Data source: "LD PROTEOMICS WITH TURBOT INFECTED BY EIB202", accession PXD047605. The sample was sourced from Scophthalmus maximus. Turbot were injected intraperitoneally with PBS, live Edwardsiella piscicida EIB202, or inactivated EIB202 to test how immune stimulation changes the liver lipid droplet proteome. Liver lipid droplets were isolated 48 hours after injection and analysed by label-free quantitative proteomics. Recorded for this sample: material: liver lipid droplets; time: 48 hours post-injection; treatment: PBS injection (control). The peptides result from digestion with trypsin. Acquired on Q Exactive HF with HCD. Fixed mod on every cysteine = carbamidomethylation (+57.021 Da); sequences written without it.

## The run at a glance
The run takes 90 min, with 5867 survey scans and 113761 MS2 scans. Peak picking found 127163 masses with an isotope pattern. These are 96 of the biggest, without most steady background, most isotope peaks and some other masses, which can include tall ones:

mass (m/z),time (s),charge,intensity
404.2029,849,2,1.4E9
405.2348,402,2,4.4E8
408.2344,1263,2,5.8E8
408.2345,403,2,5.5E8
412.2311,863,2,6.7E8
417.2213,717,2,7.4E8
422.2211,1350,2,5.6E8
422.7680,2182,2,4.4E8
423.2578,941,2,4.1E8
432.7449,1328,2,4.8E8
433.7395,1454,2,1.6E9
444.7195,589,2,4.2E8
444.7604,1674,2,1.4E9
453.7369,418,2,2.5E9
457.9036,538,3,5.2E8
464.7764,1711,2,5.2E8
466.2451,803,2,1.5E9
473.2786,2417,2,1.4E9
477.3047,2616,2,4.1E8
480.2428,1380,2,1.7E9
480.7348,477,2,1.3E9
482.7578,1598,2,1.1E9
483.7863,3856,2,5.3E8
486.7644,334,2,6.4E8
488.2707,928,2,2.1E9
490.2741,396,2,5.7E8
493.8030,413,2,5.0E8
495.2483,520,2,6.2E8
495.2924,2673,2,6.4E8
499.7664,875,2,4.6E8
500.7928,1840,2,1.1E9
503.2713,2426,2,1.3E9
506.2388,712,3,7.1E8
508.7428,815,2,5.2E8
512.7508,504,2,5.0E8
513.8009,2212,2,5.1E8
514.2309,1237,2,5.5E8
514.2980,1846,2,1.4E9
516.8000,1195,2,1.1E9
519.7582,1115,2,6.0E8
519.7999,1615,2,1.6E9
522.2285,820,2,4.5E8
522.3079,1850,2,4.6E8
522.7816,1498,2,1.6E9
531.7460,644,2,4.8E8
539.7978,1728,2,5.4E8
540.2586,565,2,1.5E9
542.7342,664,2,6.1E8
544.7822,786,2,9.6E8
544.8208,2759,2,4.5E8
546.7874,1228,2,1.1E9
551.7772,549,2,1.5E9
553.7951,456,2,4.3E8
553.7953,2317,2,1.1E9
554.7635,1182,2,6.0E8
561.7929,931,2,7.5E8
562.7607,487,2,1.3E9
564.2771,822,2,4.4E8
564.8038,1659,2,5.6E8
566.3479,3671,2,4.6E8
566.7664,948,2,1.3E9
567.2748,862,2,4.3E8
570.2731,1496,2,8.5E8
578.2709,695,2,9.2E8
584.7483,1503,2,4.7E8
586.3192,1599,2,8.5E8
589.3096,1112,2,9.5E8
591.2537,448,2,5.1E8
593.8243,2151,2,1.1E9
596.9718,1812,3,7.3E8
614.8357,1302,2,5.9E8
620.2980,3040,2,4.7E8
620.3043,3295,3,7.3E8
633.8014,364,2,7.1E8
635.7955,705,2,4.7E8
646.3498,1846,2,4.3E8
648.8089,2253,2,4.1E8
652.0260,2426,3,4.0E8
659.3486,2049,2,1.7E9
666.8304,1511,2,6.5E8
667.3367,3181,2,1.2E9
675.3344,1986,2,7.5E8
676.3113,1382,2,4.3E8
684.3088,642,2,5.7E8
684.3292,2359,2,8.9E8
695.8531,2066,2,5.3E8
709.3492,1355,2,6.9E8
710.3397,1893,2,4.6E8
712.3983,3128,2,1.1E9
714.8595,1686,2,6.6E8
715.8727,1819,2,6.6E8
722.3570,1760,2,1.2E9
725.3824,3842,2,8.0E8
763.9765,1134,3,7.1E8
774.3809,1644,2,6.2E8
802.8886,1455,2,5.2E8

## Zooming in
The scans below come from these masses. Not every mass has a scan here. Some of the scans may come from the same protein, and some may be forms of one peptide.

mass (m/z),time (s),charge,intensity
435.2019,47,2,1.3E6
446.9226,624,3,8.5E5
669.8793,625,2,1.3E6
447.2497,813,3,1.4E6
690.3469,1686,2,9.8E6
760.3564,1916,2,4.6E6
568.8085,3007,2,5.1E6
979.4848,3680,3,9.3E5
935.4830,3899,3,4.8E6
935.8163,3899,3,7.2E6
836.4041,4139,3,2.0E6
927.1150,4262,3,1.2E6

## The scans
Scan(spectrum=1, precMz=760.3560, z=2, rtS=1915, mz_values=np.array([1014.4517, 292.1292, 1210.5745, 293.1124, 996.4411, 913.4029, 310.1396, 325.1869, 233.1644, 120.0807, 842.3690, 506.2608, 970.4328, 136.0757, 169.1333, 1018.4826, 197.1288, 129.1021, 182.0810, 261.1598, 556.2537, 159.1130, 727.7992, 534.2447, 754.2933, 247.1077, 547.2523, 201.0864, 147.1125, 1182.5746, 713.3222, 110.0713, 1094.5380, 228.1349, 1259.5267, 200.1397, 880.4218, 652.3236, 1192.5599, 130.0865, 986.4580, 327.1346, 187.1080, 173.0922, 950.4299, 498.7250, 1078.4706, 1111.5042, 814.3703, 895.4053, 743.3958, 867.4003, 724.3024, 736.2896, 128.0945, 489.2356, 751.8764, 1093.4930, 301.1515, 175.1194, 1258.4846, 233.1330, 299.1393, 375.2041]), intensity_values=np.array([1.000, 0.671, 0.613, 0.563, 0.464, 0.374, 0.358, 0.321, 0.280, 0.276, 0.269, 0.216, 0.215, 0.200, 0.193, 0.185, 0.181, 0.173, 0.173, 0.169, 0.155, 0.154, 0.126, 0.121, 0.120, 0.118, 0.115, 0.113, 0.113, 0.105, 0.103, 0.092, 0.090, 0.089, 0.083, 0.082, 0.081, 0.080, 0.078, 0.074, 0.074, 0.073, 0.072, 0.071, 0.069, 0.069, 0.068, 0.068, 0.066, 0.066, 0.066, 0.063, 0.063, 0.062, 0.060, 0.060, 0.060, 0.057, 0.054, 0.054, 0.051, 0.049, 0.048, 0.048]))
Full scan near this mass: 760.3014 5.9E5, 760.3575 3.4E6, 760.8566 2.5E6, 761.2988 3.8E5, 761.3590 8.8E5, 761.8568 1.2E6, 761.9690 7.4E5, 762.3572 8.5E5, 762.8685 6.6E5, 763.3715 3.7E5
Annotated peaks: y1 at 182.0810, y2 at 310.1396, y4 at 506.2608, b2 at 261.1598, b6 at 713.3222, b7 at 842.3690, b8 at 913.4029, b9 at 1014.4517, b10 at 1111.5042, b10^2 at 556.2537, b11 at 1210.5745, y2-H2O at 292.1292, y2-NH3 at 293.1124, y4-NH3 at 489.2356, b9-H2O at 996.4411, b9-H2O^2 at 498.7250, b10-H2O at 1093.4930, b10-H2O^2 at 547.2523, b11-H2O at 1192.5599, a2 at 233.1644, a7 at 814.3703, a9 at 986.4580, a11 at 1182.5746, int PV-CO at 169.1333, int AT at 173.0922, int PV at 197.1288, int VQ-CO at 200.1397, int AE at 201.0864, int VQ at 228.1349, int PVQ at 325.1869, Imm-H at 110.0713, Imm-F at 120.0807, Imm-Y at 136.0757
Best match: FLAEDHEATPVQY (99%)
Protein: Saccharopine dehydrogenase-like oxidoreductase (SMAX5B_012627, A0A2U9BDP2)

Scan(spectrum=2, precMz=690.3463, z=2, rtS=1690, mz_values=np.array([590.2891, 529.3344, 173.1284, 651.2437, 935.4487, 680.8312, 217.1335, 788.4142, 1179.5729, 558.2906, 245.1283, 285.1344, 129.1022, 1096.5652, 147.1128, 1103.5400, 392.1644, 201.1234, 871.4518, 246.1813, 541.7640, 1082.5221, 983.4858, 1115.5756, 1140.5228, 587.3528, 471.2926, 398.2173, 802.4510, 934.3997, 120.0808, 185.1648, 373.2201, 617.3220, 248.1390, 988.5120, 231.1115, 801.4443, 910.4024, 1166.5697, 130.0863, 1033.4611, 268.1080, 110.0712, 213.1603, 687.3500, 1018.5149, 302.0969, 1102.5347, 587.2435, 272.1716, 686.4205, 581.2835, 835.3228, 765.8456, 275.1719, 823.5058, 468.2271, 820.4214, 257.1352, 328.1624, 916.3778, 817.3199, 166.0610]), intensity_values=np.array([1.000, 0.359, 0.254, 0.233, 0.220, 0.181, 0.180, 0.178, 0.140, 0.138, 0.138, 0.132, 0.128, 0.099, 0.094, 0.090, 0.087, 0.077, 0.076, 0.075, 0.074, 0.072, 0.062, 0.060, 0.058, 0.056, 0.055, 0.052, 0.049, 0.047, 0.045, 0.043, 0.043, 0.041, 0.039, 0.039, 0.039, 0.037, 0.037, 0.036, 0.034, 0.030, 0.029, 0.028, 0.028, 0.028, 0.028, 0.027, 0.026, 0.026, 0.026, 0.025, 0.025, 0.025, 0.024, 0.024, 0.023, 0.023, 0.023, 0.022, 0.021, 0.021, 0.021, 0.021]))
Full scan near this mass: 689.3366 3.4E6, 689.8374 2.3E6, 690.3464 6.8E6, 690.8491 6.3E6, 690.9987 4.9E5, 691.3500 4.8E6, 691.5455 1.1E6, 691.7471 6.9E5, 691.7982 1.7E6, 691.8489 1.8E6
Annotated peaks: y1 at 147.1128, y2 at 246.1813, y5 at 529.3344, y8 at 788.4142, y9 at 935.4487, y9^2 at 468.2271, y10 at 1082.5221, y10^2 at 541.7640, y11 at 1179.5729, y11^2 at 590.2891, b2 at 201.1234, y1-H2O at 129.1022, y1-NH3 at 130.0863, y9-CH4SO at 871.4518, y10-CH4SO at 1018.5149, y11-CH4SO at 1115.5756, y11-CH4SO^2 at 558.2906, y11-H2O^2 at 581.2835, a2 at 173.1284, int PF-CO at 217.1335, int PF at 245.1283, int PFM[+15.9949] at 392.1644, int PFM[+15.9949]GSD at 651.2437, Imm-F at 120.0808
Best match: TVPFM[+15.9949]GSDPSVVK (99%)
Protein: Saccharopine dehydrogenase-like oxidoreductase (SMAX5B_012627, A0A2U9BDP2)

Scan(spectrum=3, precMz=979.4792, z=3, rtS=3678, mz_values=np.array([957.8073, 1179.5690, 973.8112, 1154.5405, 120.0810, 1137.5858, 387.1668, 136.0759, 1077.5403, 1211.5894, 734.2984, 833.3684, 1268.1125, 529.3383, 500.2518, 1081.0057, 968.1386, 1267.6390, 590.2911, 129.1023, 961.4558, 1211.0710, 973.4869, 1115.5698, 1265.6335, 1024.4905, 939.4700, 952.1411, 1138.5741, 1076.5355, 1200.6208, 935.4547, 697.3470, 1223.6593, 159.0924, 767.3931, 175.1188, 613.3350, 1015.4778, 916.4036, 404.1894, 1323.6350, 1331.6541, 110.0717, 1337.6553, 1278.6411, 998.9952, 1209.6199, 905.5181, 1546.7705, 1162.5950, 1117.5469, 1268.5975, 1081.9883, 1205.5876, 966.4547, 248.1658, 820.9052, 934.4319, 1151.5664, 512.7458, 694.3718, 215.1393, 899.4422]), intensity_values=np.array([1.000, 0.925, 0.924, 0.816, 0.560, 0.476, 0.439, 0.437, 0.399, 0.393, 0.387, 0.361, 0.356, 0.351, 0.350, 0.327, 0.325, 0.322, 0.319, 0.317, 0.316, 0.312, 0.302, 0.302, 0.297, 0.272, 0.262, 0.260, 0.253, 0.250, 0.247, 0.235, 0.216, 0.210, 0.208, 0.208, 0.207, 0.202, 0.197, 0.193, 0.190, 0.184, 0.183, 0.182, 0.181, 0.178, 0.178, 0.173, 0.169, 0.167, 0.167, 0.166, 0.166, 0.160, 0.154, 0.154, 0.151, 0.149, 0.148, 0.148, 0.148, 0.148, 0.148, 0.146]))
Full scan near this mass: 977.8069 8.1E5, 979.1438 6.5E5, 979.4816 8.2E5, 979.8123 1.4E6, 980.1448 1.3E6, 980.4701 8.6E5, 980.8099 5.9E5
Annotated peaks: y5 at 529.3383, y9 at 935.4547, y11 at 1179.5690, y11^2 at 590.2911, y12 at 1278.6411, y22^2 at 1268.5975, b6 at 694.3718, b9 at 1024.4905, b9^2 at 512.7458, b10 at 1137.5858, b11 at 1265.6335, b12^2 at 697.3470, y1-H2O at 129.1023, y11-CH4SO at 1115.5698, b14-NH3^2 at 820.9052, prec-NH3^3 at 973.4869, Imm-F at 120.0810, Imm-Y at 136.0759
Best match: RGSVFFSNEIQQYTVPFM[+15.9949]GSDPSVVK as its M+1 isotope (85%); other (15%)
Protein: Saccharopine dehydrogenase-like oxidoreductase (SMAX5B_012627, A0A2U9BDP2)

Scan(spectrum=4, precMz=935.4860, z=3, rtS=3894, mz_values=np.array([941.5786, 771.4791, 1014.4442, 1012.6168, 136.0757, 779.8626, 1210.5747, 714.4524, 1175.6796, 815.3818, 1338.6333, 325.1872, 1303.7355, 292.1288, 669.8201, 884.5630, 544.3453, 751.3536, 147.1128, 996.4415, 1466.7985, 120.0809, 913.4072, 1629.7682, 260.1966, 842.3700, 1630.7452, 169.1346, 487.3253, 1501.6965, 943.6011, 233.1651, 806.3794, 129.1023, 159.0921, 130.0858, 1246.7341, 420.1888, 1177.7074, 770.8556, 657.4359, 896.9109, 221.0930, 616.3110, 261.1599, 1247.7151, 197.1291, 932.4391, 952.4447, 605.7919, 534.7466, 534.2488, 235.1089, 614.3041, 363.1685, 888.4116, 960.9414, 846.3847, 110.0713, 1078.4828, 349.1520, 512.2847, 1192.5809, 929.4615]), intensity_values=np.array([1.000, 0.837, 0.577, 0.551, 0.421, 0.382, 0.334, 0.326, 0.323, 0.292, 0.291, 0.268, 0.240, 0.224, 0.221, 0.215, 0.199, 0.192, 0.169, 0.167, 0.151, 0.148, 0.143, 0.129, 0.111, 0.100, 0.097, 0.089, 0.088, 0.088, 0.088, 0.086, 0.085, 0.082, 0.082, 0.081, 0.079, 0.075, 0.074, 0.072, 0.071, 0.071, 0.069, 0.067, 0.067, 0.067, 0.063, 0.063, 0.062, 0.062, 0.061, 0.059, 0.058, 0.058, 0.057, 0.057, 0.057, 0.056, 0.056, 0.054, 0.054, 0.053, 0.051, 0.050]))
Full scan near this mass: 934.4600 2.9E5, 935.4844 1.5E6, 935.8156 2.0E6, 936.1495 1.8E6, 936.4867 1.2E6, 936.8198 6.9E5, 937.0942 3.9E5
Against scan 1, the neutral mass is about 1284.74 Da heavier. The peaks in common include scan 1's b2, b7, b8, b9 and b11. Moved by the same mass: scan 1's y1 to 1466.7985 (y15 here).
Annotated peaks: y1 at 147.1128, y2 at 260.1966, y4 at 487.3253, y5 at 544.3453, y6 at 657.4359, y7 at 714.4524, y8 at 771.4791, y9 at 884.5630, y10 at 941.5786, y11 at 1012.6168, y12 at 1175.6796, y14 at 1303.7355, y15 at 1466.7985, b2 at 261.1599, b7 at 842.3700, b8 at 913.4072, b9 at 1014.4442, b11 at 1210.5747, b11^2 at 605.7919, b12 at 1338.6333, b12^2 at 669.8201, b13 at 1501.6965, b13^2 at 751.3536, b14^2 at 779.8626, b15 at 1629.7682, b15^2 at 815.3818, b16^2 at 896.9109, b17^2 at 932.4391, b18^2 at 960.9414, y1-H2O at 129.1023, y1-NH3 at 130.0858, b9-H2O at 996.4415, b14-H2O^2 at 770.8556, b15-H2O^2 at 806.3794, a2 at 233.1651, int PV-CO at 169.1346, int PV at 197.1291, int YG at 221.0930, int AY at 235.1089, int QY at 292.1288, int PVQ at 325.1872, int QYG at 349.1520, int GAYA at 363.1685, int QYGA at 420.1888, int PVQYGA at 616.3110, Imm-H at 110.0713, Imm-F at 120.0809, Imm-Y at 136.0757
Best match: FLAEDHEATPVQYGAYAGIGGIGNIIK (90%)
Protein: Saccharopine dehydrogenase-like oxidoreductase (SMAX5B_012627, A0A2U9BDP2)

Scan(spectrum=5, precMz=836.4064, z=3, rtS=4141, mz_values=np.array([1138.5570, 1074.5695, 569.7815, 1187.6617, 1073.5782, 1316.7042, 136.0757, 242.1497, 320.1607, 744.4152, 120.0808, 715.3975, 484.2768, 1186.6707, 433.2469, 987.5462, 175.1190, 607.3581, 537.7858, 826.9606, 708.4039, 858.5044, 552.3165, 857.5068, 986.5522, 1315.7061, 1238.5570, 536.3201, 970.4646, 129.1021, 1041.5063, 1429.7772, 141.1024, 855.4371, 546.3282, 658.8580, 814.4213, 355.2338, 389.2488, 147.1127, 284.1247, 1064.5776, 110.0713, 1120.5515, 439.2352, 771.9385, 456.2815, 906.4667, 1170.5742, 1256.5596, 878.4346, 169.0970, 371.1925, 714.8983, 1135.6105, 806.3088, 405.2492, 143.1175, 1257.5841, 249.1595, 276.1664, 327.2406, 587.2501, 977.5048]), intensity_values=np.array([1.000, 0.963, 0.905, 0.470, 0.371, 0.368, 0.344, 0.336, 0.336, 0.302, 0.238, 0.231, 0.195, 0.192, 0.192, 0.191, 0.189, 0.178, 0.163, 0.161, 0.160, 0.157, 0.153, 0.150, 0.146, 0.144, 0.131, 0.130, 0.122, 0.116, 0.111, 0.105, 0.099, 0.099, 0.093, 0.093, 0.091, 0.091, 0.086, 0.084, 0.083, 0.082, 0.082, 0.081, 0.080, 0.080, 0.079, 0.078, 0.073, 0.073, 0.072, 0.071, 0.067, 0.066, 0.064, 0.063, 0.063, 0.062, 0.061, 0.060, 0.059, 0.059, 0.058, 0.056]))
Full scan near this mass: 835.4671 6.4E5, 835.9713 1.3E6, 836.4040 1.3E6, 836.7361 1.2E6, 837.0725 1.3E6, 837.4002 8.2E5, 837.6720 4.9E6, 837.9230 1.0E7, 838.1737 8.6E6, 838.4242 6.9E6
Annotated peaks: y1 at 175.1190, y2 at 276.1664, y4 at 552.3165, y6 at 708.4039, y7 at 855.4371, y8 at 970.4646, y9 at 1041.5063, y10 at 1138.5570, y10^2 at 569.7815, b3 at 320.1607, b4 at 433.2469, b5 at 546.3282, b12 at 1256.5596, y8-CH4SO at 906.4667, y9-CH4SO at 977.5048, y10-H2O at 1120.5515, y10-CH4SO^2 at 537.7858, b12-H2O at 1238.5570, a2 at 129.1021, a4 at 405.2492, int PAD at 284.1247, int PADM[+15.9949]GV at 587.2501, Imm-F at 120.0808, Imm-Y at 136.0757
Best match: GVYIIGSCGFDSIPADM[+15.9949]GVLYTR (99%)
Protein: Saccharopine dehydrogenase-like oxidoreductase (SMAX5B_012627, A0A2U9BDP2)

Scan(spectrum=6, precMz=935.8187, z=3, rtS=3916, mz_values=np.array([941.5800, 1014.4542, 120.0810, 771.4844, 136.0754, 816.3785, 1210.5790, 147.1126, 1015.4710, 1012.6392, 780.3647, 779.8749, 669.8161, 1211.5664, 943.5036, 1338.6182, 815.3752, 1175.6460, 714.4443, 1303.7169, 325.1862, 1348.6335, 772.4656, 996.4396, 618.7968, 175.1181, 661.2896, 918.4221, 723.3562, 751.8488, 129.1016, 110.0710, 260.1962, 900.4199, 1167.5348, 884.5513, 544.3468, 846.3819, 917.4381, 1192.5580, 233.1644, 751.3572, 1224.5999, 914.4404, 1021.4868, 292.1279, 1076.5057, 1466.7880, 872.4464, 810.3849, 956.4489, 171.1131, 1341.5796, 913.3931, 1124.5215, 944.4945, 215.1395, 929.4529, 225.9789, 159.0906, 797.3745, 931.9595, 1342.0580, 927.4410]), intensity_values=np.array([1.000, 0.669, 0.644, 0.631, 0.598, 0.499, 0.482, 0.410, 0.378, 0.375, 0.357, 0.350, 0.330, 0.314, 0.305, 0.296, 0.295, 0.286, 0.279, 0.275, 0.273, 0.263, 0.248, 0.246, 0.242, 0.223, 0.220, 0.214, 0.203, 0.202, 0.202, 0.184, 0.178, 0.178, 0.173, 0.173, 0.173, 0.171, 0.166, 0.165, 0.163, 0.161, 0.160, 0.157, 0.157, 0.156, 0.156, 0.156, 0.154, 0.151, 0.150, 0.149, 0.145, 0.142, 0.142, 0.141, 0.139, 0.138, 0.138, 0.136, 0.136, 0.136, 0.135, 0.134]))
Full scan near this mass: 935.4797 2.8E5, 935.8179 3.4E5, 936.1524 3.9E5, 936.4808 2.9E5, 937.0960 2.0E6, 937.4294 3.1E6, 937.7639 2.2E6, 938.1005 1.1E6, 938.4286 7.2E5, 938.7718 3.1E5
Annotated peaks: y1 at 147.1126, y2 at 260.1962, y5 at 544.3468, y7 at 714.4443, y8 at 771.4844, y9 at 884.5513, y10 at 941.5800, y14 at 1303.7169, y15 at 1466.7880, b8 at 913.3931, b9 at 1014.4542, b11 at 1210.5790, b12 at 1338.6182, b12^2 at 669.8161, b13^2 at 751.3572, b14^2 at 779.8749, b15^2 at 815.3752, y1-H2O at 129.1016, b9-H2O at 996.4396, b11-H2O at 1192.5580, a2 at 233.1644, int GI at 171.1131, int QY at 292.1279, int PVQ at 325.1862, Imm-H at 110.0710, Imm-F at 120.0810, Imm-Y at 136.0754
Best match: FLAEDHEATPVQYGAYAGIGGIGNIIK as its M+1 isotope (99%)
Protein: Saccharopine dehydrogenase-like oxidoreductase (SMAX5B_012627, A0A2U9BDP2)

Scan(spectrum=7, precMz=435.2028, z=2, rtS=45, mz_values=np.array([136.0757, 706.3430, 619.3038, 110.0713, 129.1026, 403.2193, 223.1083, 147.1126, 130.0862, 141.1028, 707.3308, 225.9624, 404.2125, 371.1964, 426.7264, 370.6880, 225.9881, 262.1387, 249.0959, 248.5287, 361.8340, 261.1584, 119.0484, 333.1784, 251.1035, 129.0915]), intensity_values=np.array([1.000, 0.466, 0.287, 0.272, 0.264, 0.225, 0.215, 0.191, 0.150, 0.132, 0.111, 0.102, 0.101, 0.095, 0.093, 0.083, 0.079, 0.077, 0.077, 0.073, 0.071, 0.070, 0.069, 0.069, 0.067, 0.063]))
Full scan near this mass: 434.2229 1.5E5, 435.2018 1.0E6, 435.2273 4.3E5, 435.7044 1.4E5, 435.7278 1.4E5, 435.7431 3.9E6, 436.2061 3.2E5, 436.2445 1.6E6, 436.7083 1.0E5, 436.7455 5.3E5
Annotated peaks: y1 at 147.1126, y2 at 262.1387, y3 at 333.1784, y4 at 404.2125, y6 at 619.3038, y7 at 706.3430, b2 at 251.1035, y1-H2O at 129.1026, y1-NH3 at 130.0862, a2 at 223.1083, Imm-Y at 136.0757
Best match: YSSQAADK (99%)
Protein: Saccharopine dehydrogenase-like oxidoreductase (SMAX5B_012627, A0A2U9BDP2)

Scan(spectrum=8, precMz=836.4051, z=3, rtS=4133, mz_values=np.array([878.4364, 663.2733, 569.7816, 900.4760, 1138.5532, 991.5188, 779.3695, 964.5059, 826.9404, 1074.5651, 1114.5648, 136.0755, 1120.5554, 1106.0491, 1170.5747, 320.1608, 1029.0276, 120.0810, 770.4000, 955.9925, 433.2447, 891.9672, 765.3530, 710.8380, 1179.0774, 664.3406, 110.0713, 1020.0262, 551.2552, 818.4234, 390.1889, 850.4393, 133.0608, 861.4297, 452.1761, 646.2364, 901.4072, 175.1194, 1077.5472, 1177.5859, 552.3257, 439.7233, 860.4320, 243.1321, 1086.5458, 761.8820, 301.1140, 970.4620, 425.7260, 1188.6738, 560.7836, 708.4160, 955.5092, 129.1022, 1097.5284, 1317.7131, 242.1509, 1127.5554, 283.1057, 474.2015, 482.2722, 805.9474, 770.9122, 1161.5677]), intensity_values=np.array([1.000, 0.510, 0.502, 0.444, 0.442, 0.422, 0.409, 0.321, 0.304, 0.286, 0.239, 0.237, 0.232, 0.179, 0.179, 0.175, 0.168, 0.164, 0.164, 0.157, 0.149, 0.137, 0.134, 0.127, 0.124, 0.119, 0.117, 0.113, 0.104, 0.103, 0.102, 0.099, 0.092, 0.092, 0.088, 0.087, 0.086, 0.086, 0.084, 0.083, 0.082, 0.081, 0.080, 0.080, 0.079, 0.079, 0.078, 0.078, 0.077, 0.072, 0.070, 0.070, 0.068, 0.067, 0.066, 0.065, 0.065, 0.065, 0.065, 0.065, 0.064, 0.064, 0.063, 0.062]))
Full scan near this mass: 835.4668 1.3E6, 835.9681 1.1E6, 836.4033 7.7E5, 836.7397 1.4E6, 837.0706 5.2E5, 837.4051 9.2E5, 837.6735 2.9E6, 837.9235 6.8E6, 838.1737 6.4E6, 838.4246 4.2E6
The same precursor as scan 5 and at about the same time. The peaks in common include that scan's b3, b4, y1, y8, y10 and y10^2.
Annotated peaks: y1 at 175.1194, y8 at 970.4620, y10 at 1138.5532, y10^2 at 569.7816, b3 at 320.1608, b4 at 433.2447, y10-CH4SO at 1074.5651, y10-H2O at 1120.5554, y10-H2O^2 at 560.7836, a2 at 129.1022, Imm-F at 120.0810, Imm-Y at 136.0755
Best match: GVYIIGSCGFDSIPADM[+15.9949]GVLYTR (90%)
Protein: Saccharopine dehydrogenase-like oxidoreductase (SMAX5B_012627, A0A2U9BDP2)

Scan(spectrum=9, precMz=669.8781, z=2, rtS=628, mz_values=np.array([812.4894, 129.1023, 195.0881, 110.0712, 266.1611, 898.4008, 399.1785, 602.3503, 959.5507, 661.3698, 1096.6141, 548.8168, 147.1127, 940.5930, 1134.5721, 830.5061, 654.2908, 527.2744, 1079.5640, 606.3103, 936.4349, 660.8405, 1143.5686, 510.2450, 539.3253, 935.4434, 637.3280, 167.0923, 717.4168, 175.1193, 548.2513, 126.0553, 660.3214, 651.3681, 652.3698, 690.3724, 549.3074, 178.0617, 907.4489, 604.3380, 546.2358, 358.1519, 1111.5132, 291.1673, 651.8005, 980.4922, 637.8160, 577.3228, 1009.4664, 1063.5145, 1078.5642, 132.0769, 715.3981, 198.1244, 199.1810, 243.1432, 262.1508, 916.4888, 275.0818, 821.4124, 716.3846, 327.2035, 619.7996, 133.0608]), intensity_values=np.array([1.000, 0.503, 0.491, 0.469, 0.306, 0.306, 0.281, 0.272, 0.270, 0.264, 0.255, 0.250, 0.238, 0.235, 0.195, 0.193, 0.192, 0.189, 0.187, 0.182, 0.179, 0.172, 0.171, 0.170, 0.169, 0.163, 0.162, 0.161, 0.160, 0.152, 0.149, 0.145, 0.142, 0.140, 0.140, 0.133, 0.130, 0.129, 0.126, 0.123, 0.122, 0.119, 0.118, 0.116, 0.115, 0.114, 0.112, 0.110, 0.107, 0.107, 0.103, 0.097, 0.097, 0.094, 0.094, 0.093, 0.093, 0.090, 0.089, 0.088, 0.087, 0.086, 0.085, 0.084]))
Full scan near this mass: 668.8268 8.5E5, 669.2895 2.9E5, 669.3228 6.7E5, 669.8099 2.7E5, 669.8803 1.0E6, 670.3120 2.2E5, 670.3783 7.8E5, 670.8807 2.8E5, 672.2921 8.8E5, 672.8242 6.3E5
Annotated peaks: y1 at 147.1127, y3 at 291.1673, y6 at 602.3503, y8 at 812.4894, y9 at 940.5930, y10^2 at 539.3253, b3 at 399.1785, b4 at 527.2744, y1-H2O at 129.1023, b4-NH3 at 510.2450, b5-H2O at 606.3103, prec-NH3^2 at 661.3698, Imm-H at 110.0712
Best match: FNHKPLPTIGSK (99%)
Protein: Saccharopine dehydrogenase-like oxidoreductase (SMAX5B_012627, A0A2U9BDP2)

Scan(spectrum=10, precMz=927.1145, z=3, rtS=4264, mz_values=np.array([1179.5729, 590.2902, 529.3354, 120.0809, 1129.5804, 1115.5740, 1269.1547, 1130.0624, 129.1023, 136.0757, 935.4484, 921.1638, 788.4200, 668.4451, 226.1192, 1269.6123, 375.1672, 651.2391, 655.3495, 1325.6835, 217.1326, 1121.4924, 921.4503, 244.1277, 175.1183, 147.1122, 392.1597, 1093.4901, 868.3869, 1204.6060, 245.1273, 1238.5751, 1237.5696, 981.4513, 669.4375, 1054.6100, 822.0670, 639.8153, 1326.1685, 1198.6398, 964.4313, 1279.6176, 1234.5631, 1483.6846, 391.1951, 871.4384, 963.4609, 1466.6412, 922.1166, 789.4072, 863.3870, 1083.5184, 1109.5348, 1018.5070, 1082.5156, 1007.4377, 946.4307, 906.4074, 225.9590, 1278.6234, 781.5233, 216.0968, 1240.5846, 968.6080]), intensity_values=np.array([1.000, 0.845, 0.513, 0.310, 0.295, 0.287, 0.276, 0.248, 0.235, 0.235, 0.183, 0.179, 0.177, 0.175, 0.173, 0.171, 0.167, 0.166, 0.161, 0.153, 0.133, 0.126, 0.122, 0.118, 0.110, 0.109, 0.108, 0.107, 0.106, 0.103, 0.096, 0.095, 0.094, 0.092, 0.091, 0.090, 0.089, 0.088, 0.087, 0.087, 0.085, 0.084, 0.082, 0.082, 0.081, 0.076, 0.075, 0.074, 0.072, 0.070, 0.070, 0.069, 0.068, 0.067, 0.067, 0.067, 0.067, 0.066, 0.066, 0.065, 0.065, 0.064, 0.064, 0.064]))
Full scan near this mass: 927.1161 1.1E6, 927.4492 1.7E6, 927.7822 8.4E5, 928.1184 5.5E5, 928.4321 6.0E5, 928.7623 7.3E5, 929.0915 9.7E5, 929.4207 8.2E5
Relative to scan 2, this peptide measures about 1399.64 Da heavier. The peaks in common include that scan's y1, y5, y8, y9, y10, y11 and y11^2.
Annotated peaks: y1 at 147.1122, y5 at 529.3354, y8 at 788.4200, y9 at 935.4484, y10 at 1082.5156, y11 at 1179.5729, y11^2 at 590.2902, y12 at 1278.6234, y12^2 at 639.8153, b3 at 244.1277, b4 at 391.1951, b8 at 868.3869, b9 at 981.4513, b10 at 1109.5348, b11 at 1237.5696, y1-H2O at 129.1023, y11-CH4SO at 1115.5740, b3-H2O at 226.1192, b9-H2O at 963.4609, b9-NH3 at 964.4313, b13-H2O at 1483.6846, prec-NH3^3 at 921.4503, int PF-CO at 217.1326, int PF at 245.1273, int PFM[+15.9949] at 392.1597, int PFM[+15.9949]GSD at 651.2391, Imm-F at 120.0809, Imm-Y at 136.0757, y10+i at 1083.5184, b11+i at 1238.5751, y12+i at 1279.6176
Best match: GSVFFSNEIQQYTVPFM[+15.9949]GSDPSVVK (99%)
Protein: Saccharopine dehydrogenase-like oxidoreductase (SMAX5B_012627, A0A2U9BDP2)

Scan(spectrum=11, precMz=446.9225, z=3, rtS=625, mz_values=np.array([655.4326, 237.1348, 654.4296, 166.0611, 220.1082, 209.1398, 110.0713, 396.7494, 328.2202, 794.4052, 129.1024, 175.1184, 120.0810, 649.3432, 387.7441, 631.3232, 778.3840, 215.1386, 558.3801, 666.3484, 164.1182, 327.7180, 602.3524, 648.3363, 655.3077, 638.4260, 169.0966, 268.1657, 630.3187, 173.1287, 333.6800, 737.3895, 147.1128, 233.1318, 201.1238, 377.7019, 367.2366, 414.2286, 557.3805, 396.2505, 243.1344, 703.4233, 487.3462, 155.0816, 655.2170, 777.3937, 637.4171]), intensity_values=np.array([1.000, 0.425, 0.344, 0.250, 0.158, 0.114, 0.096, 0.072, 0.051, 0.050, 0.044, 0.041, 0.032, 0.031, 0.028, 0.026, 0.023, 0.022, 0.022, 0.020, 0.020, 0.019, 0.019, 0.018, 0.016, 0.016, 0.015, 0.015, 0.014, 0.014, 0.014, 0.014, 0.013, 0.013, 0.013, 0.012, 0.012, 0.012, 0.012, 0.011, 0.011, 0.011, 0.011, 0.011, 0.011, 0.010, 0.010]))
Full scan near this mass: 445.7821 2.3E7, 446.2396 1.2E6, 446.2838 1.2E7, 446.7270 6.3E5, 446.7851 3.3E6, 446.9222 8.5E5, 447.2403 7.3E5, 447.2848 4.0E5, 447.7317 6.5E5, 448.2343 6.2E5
Annotated peaks: y1 at 147.1128, y6 at 602.3524, y1-H2O at 129.1024, Imm-H at 110.0713, Imm-F at 120.0810
Best match: FNHKPLPTIGSK (60%); other (40%)
Protein: Saccharopine dehydrogenase-like oxidoreductase (SMAX5B_012627, A0A2U9BDP2), if the peptide is right

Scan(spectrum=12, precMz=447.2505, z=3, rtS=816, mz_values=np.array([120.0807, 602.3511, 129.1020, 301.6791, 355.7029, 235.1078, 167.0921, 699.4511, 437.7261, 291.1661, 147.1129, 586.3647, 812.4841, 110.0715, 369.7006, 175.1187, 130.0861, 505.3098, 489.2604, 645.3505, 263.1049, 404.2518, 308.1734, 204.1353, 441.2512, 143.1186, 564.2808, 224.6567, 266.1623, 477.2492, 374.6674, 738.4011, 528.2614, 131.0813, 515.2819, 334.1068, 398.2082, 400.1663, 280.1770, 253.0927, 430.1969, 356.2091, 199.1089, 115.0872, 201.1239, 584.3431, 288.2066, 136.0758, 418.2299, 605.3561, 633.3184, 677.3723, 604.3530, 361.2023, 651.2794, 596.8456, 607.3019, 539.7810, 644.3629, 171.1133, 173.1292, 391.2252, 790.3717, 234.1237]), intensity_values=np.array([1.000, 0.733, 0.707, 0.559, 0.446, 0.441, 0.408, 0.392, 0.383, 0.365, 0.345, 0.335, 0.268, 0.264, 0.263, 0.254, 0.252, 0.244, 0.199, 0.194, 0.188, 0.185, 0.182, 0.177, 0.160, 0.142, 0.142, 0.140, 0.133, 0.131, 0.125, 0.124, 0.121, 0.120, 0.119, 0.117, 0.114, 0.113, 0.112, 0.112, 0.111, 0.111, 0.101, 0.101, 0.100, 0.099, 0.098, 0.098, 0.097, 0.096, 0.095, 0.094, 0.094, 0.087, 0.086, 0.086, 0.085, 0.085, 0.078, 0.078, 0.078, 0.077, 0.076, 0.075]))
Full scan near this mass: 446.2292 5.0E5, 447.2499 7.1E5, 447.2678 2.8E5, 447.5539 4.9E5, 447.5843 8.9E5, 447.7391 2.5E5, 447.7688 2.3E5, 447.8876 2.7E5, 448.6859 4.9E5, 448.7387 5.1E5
Compared with scan 9, the neutral mass is about 0.99 Da heavier. The peaks in common include that scan's y1, y3, y6 and y8. Shifted by that mass: scan 9's b3 to 400.1663, b4 to 528.2614.
Annotated peaks: y1 at 147.1129, y3 at 291.1661, y4 at 404.2518, y6 at 602.3511, y6^2 at 301.6791, y8 at 812.4841, y11^2 at 596.8456, b2 at 263.1049, b3 at 400.1663, b4 at 528.2614, b6 at 738.4011, b6^2 at 369.7006, b7^2 at 418.2299, y1-H2O at 129.1020, y1-NH3 at 130.0861, y6-H2O at 584.3431, b5-H2O at 607.3019, a2 at 235.1078, prec-H2O^3 at 441.2512, int IG-CO at 143.1186, int IG at 171.1133, int PT at 199.1089, int N[+0.9840]H at 253.0927, int HK at 266.1623, Imm-H at 110.0715, Imm-F at 120.0807
Best match: FN[+0.9840]HKPLPTIGSK (98%)
Protein: Saccharopine dehydrogenase-like oxidoreductase (SMAX5B_012627, A0A2U9BDP2)

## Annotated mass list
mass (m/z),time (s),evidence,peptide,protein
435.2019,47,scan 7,YSSQAADK,Saccharopine dehydrogenase-like oxidoreductase (A0A2U9BDP2)
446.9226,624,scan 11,FNHKPLPTIGSK (uncertain),"Saccharopine dehydrogenase-like oxidoreductase (A0A2U9BDP2), if the peptide is right"
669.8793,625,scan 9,FNHKPLPTIGSK,Saccharopine dehydrogenase-like oxidoreductase (A0A2U9BDP2)
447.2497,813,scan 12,FN[+0.9840]HKPLPTIGSK,Saccharopine dehydrogenase-like oxidoreductase (A0A2U9BDP2)
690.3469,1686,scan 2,TVPFM[+15.9949]GSDPSVVK,Saccharopine dehydrogenase-like oxidoreductase (A0A2U9BDP2)
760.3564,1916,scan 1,FLAEDHEATPVQY,Saccharopine dehydrogenase-like oxidoreductase (A0A2U9BDP2)
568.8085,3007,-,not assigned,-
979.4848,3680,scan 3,RGSVFFSNEIQQYTVPFM[+15.9949]GSDPSVVK as its M+1 isotope,Saccharopine dehydrogenase-like oxidoreductase (A0A2U9BDP2)
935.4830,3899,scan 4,FLAEDHEATPVQYGAYAGIGGIGNIIK,Saccharopine dehydrogenase-like oxidoreductase (A0A2U9BDP2)
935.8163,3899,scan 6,FLAEDHEATPVQYGAYAGIGGIGNIIK as its M+1 isotope,Saccharopine dehydrogenase-like oxidoreductase (A0A2U9BDP2)
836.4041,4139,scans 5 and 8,GVYIIGSCGFDSIPADM[+15.9949]GVLYTR,Saccharopine dehydrogenase-like oxidoreductase (A0A2U9BDP2)
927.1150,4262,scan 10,GSVFFSNEIQQYTVPFM[+15.9949]GSDPSVVK,Saccharopine dehydrogenase-like oxidoreductase (A0A2U9BDP2)

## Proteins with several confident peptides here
- Scans 1, 2, 3, 4, 5, 6, 7, 8, 9, 10 and 12: 8 peptides of Saccharopine dehydrogenase-like oxidoreductase (SMAX5B_012627, A0A2U9BDP2). These scans cover residues 140-170, 220-231, 235-260 and 265-291 of its 427 residues. Scan 11 may belong here too.